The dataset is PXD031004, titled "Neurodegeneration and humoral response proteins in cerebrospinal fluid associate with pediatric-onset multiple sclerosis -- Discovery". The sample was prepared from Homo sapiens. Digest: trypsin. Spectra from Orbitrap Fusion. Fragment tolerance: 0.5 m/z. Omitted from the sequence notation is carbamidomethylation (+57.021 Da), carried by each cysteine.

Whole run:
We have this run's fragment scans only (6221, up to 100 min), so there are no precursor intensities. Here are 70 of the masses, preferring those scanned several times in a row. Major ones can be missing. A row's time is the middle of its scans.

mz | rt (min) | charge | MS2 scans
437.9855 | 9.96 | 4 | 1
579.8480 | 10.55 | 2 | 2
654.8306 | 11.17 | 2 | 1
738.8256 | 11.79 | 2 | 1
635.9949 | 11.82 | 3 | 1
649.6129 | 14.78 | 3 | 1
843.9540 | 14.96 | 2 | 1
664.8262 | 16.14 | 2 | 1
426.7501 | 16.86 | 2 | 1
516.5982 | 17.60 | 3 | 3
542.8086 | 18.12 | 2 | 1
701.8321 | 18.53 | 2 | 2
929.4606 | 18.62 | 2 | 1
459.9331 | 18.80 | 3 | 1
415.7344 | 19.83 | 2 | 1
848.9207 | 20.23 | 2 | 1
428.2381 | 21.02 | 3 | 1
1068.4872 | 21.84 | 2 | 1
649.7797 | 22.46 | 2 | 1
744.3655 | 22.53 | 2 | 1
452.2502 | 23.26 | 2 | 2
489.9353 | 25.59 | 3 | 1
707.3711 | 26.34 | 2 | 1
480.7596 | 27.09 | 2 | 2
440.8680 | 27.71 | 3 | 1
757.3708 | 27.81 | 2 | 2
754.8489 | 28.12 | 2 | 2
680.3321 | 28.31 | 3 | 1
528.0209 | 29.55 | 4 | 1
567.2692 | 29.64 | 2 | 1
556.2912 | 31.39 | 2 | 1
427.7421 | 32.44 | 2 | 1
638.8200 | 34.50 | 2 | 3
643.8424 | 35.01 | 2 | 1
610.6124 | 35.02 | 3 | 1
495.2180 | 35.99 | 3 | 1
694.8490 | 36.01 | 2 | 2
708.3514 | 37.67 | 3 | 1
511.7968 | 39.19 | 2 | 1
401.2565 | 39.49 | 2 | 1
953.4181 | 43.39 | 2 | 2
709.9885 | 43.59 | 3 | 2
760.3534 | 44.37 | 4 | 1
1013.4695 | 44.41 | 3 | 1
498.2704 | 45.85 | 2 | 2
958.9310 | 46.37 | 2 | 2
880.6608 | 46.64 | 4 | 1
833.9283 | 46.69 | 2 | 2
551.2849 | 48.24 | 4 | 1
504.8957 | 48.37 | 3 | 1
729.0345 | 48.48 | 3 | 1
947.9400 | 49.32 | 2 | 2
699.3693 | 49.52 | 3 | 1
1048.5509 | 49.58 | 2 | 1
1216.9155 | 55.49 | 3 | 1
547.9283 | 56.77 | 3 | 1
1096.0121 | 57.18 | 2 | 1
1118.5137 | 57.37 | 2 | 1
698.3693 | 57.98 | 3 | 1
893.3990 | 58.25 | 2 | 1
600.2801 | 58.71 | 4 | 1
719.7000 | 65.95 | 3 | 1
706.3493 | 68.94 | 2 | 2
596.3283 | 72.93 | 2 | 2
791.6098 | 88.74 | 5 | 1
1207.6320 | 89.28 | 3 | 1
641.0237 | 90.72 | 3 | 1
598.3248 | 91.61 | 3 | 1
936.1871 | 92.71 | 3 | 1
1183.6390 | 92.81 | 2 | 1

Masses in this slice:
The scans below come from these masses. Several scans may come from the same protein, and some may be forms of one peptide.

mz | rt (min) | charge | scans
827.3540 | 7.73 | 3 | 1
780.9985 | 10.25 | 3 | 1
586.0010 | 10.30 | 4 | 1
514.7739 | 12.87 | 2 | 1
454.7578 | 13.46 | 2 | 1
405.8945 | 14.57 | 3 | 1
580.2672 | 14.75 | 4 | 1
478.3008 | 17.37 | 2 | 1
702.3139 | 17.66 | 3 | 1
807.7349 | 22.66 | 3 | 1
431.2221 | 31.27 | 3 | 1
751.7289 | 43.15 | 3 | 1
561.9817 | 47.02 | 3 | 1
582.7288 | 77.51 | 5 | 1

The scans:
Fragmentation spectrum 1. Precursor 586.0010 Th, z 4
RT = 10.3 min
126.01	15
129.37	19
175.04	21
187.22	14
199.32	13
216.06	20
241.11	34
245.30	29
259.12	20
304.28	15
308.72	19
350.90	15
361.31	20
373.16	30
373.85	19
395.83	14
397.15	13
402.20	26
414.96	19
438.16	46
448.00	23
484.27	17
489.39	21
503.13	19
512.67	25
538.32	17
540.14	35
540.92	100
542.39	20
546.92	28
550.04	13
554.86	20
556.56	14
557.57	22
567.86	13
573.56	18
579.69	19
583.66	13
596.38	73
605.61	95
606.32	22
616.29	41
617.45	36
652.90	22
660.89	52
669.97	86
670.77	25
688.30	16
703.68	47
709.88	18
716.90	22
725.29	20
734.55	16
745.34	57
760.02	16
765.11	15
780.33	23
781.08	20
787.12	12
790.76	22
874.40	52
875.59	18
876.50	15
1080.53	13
Peak annotations: y(1) (175.04), b(2) (216.06), y(4)^2+ (245.30), y(2) (304.28), b(5)^2+ (308.72), b(6)^2+ (373.16), b(7)^2+ (438.16), b(4)-17 (484.27), y(4) (489.39), y(9)^2+ (540.92), y(10)^2+ (605.61), b(5) (616.29), y(11)-18^2+ or b(16)^3+ (660.89), y(11)^2+ (669.97), y(12)^2+ (734.55), b(6) (745.34), y(6) (780.33), b(7) (874.40), b(7) M+1 (875.59), y(9) (1080.53)
Match: SQREDEEEEEGENYQKGER, 99%
Source protein: Secretogranin-1 (CHGB, P05060)

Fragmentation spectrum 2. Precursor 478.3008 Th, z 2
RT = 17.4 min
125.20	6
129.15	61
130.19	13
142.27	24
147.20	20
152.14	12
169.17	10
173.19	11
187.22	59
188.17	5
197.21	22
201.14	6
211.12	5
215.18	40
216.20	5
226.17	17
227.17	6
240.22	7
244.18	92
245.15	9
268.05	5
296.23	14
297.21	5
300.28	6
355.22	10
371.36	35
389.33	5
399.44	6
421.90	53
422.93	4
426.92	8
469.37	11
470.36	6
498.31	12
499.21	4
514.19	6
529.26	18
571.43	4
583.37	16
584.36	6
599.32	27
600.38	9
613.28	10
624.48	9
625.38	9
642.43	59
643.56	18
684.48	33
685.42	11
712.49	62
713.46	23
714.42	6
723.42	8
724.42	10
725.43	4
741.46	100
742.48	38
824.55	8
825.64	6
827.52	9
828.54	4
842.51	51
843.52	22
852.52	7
Peak annotations: y(1)-18 (129.15), y(1) (147.20), a(2) (187.22), b(2)-18 (197.21), b(2) (215.18), a(3) (244.18), y(3)-17 (355.22), y(7)^2+ (371.36), y(8)^2+ (421.90), precursor-18^2+ (469.37), y(5) (571.43), b(6) (584.36), y(6) (684.48), y(6) M+1 (685.42), y(7)-17 (724.42), y(7)-17 M+1 (725.43), y(7) (741.46), y(7) M+1 (742.48), y(8)-18 (824.55), y(8)-18 M+1 (825.64), y(8) (842.51), y(8) M+1 (843.52)
Match: LTGIAQPKK, 90%; or ENKVKIPK, 5%

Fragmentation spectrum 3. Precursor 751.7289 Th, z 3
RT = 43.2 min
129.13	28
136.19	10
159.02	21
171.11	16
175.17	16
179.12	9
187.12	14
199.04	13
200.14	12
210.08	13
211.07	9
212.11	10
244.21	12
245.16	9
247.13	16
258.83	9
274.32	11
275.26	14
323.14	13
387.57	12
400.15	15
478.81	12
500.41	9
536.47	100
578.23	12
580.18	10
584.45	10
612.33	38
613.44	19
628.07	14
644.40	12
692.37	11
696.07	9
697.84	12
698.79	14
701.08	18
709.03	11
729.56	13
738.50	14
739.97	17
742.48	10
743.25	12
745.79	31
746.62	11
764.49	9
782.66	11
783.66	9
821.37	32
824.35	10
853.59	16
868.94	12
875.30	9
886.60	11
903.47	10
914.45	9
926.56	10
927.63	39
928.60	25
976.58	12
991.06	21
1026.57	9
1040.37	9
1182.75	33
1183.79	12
Peak annotations: immonium W (159.02), y(1) (175.17), b(2) (244.21), y(2) (274.32), b(3) (400.15), b(8)^2+ (478.81), b(9)^2+ (536.47), b(5) (584.45), y(5) (612.33), y(5) M+1 (613.44), b(12)^2+ (701.08), precursor-18^3+ (745.79), y(7)-18 (764.49), y(7) (782.66), b(15)^2+ (821.37), y(8) (853.59), b(17)^2+ (926.56), y(17)^2+ (927.63), b(19)^2+ (1040.37), y(11) (1182.75), y(11) M+1 (1183.79)
Match: GWRPSSREDSLEAGLPLQVR, 99%
Source protein: Chromogranin-A (CHGA, P10645)

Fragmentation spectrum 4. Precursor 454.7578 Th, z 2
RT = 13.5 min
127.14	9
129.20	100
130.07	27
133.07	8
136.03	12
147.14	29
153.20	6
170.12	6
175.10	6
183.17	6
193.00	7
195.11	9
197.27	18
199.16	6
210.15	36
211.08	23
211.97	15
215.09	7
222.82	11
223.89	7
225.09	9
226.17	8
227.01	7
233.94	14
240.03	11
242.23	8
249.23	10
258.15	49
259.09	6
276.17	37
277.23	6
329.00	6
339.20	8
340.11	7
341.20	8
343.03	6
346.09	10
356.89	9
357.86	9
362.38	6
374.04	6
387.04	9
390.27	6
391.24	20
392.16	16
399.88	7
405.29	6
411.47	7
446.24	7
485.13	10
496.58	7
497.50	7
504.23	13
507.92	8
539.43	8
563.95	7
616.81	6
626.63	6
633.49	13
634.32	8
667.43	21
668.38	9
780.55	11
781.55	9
Peak annotations: y(1)-18 (129.20), immonium Y (136.03), y(1) (147.14), b(2) (242.23), y(2)-18 (258.15), y(2) (276.17), y(3) (391.24), b(3) (405.29), y(4) (504.23), b(5) (633.49), y(5) (667.43), y(5) M+1 (668.38), y(6) (780.55)
Match: KIYLDEK, 99%
Source protein: SPARC-like protein 1 (SPARCL1, Q14515)

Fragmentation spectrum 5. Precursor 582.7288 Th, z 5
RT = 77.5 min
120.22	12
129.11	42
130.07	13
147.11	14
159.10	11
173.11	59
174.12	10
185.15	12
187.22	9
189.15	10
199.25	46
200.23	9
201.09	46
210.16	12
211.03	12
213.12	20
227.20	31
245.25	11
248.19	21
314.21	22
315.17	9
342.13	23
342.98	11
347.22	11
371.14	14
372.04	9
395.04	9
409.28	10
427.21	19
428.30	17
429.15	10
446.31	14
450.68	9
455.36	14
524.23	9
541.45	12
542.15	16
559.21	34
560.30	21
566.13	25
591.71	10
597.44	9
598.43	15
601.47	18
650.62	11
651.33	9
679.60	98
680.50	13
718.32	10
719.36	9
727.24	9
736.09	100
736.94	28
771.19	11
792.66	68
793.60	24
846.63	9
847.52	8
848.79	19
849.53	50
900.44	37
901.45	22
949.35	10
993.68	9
Peak annotations: immonium F (120.22), y(1)-18 (129.11), y(1) (147.11), immonium W (159.10), b(2) (189.15), y(2) (248.19), y(3) (347.22), b(4) (446.31), b(8)^2+ (450.68), b(5) (559.21), y(10)^2+ (601.47), y(12)^2+ (679.60), y(6) (718.32), y(13)^2+ (736.09), y(14)^2+ (792.66), y(7) (846.63), b(8) (900.44), b(8) M+1 (901.45), y(17)^2+ (949.35), y(8) (993.68)
Match: STKEIPDEISILLLGVAHFKGQWVTK, 99%
Source protein: Pigment epithelium-derived factor (SERPINF1, P36955)

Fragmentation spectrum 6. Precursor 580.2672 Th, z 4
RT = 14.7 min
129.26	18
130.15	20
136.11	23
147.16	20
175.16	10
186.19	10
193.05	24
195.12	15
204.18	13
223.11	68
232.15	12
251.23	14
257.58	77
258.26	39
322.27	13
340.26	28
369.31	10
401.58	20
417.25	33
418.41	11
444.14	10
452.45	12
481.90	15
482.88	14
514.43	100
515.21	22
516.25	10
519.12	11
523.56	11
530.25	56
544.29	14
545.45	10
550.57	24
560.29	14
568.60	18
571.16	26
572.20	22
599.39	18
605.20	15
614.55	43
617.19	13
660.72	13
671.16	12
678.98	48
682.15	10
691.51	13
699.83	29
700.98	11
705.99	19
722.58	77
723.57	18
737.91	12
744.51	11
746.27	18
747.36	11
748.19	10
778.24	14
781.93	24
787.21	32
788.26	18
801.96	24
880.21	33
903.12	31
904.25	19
Peak annotations: immonium Y (136.11), y(1) (175.16), y(2) (232.15), b(3)-18 or y(6)^2+ (322.27), b(3) (340.26), y(4) (417.25), y(4) M+1 (418.41), b(9)^2+ (481.90), y(5) (514.43), b(5) (560.29), b(6)-18 (599.39), y(11)^2+ (614.55), b(6) (617.19), y(12)^2+ (678.98), y(13)^2+ (722.58), b(7) (746.27), b(7) M+1 (747.36), b(14)^2+ (781.93), y(14)^2+ (787.21), y(16)^2+ (880.21), b(16)^2+ (903.12)
Match: MAHGYGEESEEERGLEPGKGR, 99%
Source protein: Secretogranin-1 (CHGB, P05060)

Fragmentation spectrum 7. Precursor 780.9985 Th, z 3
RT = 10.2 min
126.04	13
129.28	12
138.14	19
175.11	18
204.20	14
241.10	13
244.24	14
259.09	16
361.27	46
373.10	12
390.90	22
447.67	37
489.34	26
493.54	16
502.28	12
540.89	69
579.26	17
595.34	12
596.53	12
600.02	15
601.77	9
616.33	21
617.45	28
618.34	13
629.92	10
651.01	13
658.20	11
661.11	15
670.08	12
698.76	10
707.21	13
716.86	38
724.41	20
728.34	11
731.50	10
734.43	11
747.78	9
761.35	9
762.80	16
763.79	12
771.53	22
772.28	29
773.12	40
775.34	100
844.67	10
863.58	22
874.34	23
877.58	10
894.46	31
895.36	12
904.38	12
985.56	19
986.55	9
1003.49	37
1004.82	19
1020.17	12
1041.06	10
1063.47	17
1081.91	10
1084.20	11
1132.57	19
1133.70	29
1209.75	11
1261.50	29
Same neutral mass as scan 1, at another charge and at about the same time. Shared peaks include that scan's b(5), b(7), y(1), y(4), y(9)^2+, y(11)^2+ and y(12)^2+.
Peak annotations: y(1) (175.11), y(3) (361.27), y(6)^2+ (390.90), y(4) (489.34), b(8)^2+ (502.28), y(9)^2+ (540.89), b(5) (616.33), y(5) (617.45), y(5) M+1 (618.34), y(11)^2+ (670.08), b(12)^2+ (724.41), b(6)-17 (728.34), y(12)^2+ (734.43), precursor-18^3+ (775.34), y(14)^2+ (863.58), b(7) (874.34), y(7) (894.46), y(7) M+1 (895.36), y(16)^2+ (985.56), b(8) (1003.49), y(17)^2+ (1063.47), b(18)^2+ (1084.20), b(9) (1132.57), y(10) (1209.75), b(10) (1261.50)
Match: SQREDEEEEEGENYQKGER, 99%
Source protein: Secretogranin-1 (CHGB, P05060)

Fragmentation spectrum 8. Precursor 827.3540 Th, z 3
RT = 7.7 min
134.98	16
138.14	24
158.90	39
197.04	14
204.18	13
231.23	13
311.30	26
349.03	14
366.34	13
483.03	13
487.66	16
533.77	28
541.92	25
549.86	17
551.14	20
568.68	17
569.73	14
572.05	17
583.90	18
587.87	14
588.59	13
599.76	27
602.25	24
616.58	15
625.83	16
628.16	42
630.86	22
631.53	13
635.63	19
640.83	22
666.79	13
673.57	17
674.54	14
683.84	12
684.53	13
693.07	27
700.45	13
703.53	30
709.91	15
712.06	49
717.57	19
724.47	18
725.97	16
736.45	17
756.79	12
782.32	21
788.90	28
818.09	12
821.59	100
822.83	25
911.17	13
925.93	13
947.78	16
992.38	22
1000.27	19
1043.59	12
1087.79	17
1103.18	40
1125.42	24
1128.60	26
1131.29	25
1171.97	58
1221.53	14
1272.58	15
Peak annotations: y(2)^2+ (138.14), a(2) (197.04), y(10)^2+ (628.16), y(17)^3+ (709.91), precursor-18^3+ (821.59), y(16)^2+ (1000.27), b(18)^2+ (1103.18), y(9) (1125.42), y(18)^2+ (1128.60), y(19)^2+ (1171.97)
Match: HSEKSQREDEEEEEGENYQK, 90%
Source protein: Secretogranin-1 (CHGB, P05060)

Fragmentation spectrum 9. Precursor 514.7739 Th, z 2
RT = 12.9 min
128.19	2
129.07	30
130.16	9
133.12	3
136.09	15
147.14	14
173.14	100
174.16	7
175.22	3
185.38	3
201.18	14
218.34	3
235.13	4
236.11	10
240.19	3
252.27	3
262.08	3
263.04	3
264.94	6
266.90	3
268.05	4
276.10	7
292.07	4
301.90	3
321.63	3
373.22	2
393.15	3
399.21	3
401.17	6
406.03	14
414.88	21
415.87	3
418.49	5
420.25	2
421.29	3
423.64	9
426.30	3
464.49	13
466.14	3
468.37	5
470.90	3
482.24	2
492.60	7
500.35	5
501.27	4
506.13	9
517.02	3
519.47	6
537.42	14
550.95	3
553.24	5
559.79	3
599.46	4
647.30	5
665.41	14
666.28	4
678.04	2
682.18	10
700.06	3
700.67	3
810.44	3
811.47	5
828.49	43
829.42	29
Peak annotations: y(1)-18 (129.07), immonium Y (136.09), y(1) (147.14), a(2) (173.14), b(2) (201.18), y(2) (276.10), y(6)^2+ (414.88), y(7)^2+ (464.49), precursor-18^2+ (506.13), y(4) (537.42), y(5) (665.41), y(5) M+1 (666.28), y(6)-18 (810.44), y(6)-17 (811.47), y(6) (828.49), y(6) M+1 (829.42)
Match: TVYKNFEK, 99%
Source protein: Neuronal cell adhesion molecule (NRCAM, Q92823)

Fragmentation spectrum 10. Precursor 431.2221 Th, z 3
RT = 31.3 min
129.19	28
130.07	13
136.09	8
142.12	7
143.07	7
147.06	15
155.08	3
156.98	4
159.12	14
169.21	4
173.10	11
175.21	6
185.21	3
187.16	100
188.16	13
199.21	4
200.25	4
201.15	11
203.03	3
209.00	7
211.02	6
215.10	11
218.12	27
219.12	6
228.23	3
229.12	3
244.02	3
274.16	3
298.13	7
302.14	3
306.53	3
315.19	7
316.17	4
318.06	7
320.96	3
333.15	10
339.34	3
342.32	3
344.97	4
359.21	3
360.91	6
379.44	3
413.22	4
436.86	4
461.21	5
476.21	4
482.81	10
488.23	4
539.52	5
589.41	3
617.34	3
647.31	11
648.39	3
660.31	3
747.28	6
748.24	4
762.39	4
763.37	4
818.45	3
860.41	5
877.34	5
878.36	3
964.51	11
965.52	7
Peak annotations: y(1) (147.06), immonium W (159.12), a(2) (187.16), y(2)-17 (201.15), b(2) (215.10), y(2) (218.12), y(3) (333.15), y(4) (461.21), y(8)^2+ (482.81), y(5) (647.31), y(5) M+1 (648.39), y(6) (762.39), y(7) (877.34), y(7) M+1 (878.36), y(8) (964.51), y(8) M+1 (965.52)
Match: TILSDDWKDAK, 90%; or DAMNLSGRRGSK, 5%
Source protein: Contactin-1 (CNTN1, Q12860)

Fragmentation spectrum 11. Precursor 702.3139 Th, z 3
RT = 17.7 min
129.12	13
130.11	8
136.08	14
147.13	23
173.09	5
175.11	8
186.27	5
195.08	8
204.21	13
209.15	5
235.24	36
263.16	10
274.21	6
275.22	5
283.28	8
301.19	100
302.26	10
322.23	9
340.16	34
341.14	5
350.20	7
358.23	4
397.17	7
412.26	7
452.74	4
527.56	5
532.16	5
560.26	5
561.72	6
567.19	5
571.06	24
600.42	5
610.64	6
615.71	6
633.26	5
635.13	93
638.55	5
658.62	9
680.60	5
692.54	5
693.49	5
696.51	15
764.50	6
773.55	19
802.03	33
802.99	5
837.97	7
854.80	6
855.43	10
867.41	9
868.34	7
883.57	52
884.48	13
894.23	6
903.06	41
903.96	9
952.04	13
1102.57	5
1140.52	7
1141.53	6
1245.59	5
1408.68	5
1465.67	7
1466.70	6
Against scan 6, this peptide measures about 213.12 Da lighter. Recurring here: scan 6's b(3), b(5) and b(16)^2+. Moved by the same mass, divided by the ion's charge: scan 6's y(4) to 204.21 (y(2) here), y(5) to 301.19 (y(3) here), y(13)^2+ to 615.71 (y(11)^2+ here), y(14)^2+ to 680.60 (y(12)^2+ here), y(16)^2+ to 773.55 (y(14)^2+ here).
Peak annotations: y(1)-18 (129.12), immonium Y (136.08), y(1) (147.13), a(2) (175.11), y(2) (204.21), y(3)-18 (283.28), y(3) (301.19), b(3)-18 (322.23), b(3) (340.16), b(4) (397.17), y(4)-18 (412.26), b(5) (560.26), y(6) (600.42), y(11)^2+ (615.71), y(17)^3+ (635.13), y(18)^3+ (658.62), y(12)^2+ (680.60), precursor-18^3+ (696.51), y(14)-18^2+ (764.50), y(14)^2+ (773.55), y(15)^2+ (854.80), y(8)-18 (867.41), y(16)^2+ (883.57), b(16)^2+ (903.06), y(17)^2+ (952.04)
Match: MAHGYGEESEEERGLEPGK, 99%
Source protein: Secretogranin-1 (CHGB, P05060)

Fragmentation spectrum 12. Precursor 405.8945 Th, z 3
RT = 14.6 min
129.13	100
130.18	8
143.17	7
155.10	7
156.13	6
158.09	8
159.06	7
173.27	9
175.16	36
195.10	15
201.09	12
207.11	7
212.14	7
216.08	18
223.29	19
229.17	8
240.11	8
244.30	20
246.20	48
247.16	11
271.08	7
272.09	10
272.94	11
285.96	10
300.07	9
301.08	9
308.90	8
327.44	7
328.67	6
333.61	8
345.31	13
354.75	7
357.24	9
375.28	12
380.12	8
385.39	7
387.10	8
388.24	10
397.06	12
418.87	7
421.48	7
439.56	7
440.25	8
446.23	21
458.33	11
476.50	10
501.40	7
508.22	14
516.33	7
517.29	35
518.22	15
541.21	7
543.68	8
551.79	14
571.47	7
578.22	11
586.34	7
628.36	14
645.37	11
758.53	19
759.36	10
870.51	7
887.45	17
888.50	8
Peak annotations: y(1) (175.16), b(3)-18 (240.11), b(4) (345.31), y(3)-18 (357.24), y(3) (375.28), b(9)^2+ (421.48), b(5)-18 (440.25), y(4) (446.23), b(5) (458.33), y(7) (758.53), y(7) M+1 (759.36)
Match: GTVSLPSKAAER, 99%
Source protein: Heme A synthase COX15 (COX15, Q7KZN9)

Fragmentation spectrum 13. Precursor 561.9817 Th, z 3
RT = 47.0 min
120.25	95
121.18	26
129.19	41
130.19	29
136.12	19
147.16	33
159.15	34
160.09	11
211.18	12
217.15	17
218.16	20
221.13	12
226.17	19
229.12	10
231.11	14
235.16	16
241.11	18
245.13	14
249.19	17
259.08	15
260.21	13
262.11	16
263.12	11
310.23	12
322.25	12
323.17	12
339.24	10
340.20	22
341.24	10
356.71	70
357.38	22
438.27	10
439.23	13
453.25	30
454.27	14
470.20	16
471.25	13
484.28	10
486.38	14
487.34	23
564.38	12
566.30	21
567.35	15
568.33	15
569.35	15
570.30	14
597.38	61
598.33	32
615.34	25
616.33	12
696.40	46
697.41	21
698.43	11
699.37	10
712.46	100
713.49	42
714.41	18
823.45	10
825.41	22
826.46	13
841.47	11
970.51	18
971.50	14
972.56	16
Peak annotations: y(1)-18 (129.19), y(1) (147.16), b(2)-17 (241.11), b(3)-18 (339.24), b(3)-17 (340.20), b(3) (357.38), b(4)-17 (453.25), b(4) (470.20), b(7) (841.47)
Match: EQVLHHPQLGERLK, 65%; or PFLADKGSRPQSPRK, 5%
Source protein: Chromodomain-helicase-DNA-binding protein 7 (CHD7, Q9P2D1), if the peptide is right

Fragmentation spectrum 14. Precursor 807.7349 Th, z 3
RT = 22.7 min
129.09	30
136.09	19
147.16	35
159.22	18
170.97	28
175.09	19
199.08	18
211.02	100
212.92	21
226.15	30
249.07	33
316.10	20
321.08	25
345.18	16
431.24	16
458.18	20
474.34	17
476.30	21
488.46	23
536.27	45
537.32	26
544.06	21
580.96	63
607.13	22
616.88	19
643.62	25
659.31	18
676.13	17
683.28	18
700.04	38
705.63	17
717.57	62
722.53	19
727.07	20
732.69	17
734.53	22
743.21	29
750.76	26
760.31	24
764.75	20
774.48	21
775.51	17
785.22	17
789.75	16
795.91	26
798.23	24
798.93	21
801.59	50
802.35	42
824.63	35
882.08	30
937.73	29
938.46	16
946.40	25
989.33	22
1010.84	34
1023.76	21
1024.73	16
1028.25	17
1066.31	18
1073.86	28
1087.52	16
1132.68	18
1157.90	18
Peak annotations: immonium Y (136.09), y(1) (147.16), b(2) (159.22), y(10)^2+ (580.96), b(6) (659.31), b(13)^2+ (700.04), y(13)^2+ (717.57), b(14)-18^2+ (734.53), b(14)^2+ (743.21), precursor-18^3+ (801.59), y(15)^2+ (824.63), y(16)^2+ (882.08), y(17)^2+ (946.40), b(18)^2+ (989.33), y(18)^2+ (1010.84), y(9) (1023.76), y(9) M+1 (1024.73), b(10) (1087.52)
Match: GTDKEQDVDVSSHSYTINGLKK, 99%
Source protein: Neogenin (NEO1, Q92859)

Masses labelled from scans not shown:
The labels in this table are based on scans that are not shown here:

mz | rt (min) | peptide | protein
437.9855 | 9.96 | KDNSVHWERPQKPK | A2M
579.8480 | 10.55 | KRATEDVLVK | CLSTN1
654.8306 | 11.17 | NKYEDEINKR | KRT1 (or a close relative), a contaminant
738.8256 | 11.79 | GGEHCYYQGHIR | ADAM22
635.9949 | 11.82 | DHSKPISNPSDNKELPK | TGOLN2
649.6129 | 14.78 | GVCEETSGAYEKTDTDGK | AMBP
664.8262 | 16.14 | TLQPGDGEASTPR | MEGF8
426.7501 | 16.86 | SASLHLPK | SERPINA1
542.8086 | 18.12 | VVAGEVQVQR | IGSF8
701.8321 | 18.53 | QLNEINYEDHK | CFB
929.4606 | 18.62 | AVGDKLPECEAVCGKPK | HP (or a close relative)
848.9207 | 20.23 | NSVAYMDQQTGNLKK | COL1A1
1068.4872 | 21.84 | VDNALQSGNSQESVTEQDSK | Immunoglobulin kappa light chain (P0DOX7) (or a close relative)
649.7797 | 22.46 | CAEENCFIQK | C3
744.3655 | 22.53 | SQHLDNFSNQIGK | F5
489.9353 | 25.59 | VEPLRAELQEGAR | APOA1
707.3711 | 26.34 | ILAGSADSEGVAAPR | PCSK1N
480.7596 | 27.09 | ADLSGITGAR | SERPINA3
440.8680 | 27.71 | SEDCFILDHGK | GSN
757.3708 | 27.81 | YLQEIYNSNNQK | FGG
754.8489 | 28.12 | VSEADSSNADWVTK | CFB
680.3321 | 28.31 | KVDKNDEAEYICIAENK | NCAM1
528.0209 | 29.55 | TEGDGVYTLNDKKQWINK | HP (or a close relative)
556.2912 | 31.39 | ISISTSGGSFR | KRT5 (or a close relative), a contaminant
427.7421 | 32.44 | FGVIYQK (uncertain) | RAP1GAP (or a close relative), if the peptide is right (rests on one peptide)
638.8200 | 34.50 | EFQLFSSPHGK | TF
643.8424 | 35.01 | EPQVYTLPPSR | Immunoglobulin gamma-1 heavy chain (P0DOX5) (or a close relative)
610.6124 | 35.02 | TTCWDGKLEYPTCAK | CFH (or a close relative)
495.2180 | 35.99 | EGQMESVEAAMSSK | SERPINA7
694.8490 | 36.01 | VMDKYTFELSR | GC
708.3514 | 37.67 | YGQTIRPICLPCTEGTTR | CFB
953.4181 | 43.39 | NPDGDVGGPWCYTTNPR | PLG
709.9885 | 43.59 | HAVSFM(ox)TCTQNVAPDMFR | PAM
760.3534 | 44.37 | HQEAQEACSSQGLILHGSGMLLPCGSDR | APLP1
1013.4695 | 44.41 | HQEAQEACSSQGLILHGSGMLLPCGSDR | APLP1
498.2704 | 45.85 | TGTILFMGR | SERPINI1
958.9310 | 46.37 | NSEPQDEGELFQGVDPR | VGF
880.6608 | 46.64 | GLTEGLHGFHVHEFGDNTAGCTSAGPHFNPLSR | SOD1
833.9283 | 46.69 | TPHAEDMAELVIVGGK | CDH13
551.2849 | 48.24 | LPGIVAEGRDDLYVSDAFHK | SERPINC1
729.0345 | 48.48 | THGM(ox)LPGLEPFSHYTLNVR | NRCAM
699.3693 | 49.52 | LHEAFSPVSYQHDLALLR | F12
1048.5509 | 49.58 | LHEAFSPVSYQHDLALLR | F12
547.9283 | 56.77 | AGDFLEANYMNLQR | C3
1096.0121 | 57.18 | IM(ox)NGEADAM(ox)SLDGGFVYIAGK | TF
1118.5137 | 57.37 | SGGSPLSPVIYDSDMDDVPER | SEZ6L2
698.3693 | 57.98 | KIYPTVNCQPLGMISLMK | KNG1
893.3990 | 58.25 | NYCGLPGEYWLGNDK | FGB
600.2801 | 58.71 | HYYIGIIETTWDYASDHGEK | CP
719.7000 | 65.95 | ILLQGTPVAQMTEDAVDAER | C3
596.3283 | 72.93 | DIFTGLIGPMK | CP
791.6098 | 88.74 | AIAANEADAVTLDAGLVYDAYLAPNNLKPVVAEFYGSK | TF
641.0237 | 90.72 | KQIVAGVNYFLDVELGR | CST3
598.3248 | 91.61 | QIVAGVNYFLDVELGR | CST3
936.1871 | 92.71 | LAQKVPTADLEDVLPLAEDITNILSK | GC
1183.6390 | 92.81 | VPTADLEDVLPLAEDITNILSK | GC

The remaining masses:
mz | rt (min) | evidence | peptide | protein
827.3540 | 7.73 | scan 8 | HSEKSQREDEEEEEGENYQK | CHGB
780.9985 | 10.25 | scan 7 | SQREDEEEEEGENYQKGER | CHGB
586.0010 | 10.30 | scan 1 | SQREDEEEEEGENYQKGER | CHGB
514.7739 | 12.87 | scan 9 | TVYKNFEK | NRCAM
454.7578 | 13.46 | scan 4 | KIYLDEK | SPARCL1
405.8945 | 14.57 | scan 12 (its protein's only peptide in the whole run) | GTVSLPSKAAER | COX15 (rests on one peptide)
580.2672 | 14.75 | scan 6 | MAHGYGEESEEERGLEPGKGR | CHGB
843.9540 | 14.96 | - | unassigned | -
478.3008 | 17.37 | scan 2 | LTGIAQPKK | -
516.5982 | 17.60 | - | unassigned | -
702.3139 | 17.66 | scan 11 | MAHGYGEESEEERGLEPGK | CHGB
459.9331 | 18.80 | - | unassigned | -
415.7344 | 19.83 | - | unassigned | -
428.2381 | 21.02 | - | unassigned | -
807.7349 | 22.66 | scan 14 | GTDKEQDVDVSSHSYTINGLKK | NEO1
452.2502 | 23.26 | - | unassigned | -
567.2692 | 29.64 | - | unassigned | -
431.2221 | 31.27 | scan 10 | TILSDDWKDAK | CNTN1
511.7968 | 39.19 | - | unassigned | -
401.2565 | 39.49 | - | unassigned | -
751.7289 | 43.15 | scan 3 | GWRPSSREDSLEAGLPLQVR | CHGA
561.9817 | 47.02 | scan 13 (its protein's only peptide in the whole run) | EQVLHHPQLGERLK (uncertain) | CHD7, if the peptide is right (rests on one peptide)
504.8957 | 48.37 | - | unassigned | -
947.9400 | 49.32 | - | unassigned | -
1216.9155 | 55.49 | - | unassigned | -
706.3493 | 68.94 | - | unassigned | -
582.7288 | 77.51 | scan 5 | STKEIPDEISILLLGVAHFKGQWVTK | SERPINF1
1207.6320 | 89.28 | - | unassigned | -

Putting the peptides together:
- Scans 1, 6, 7, 8 and 11: 4 peptides of Secretogranin-1 (CHGB, P05060). These scans cover residues 156-178 and 397-417 of its 677 residues.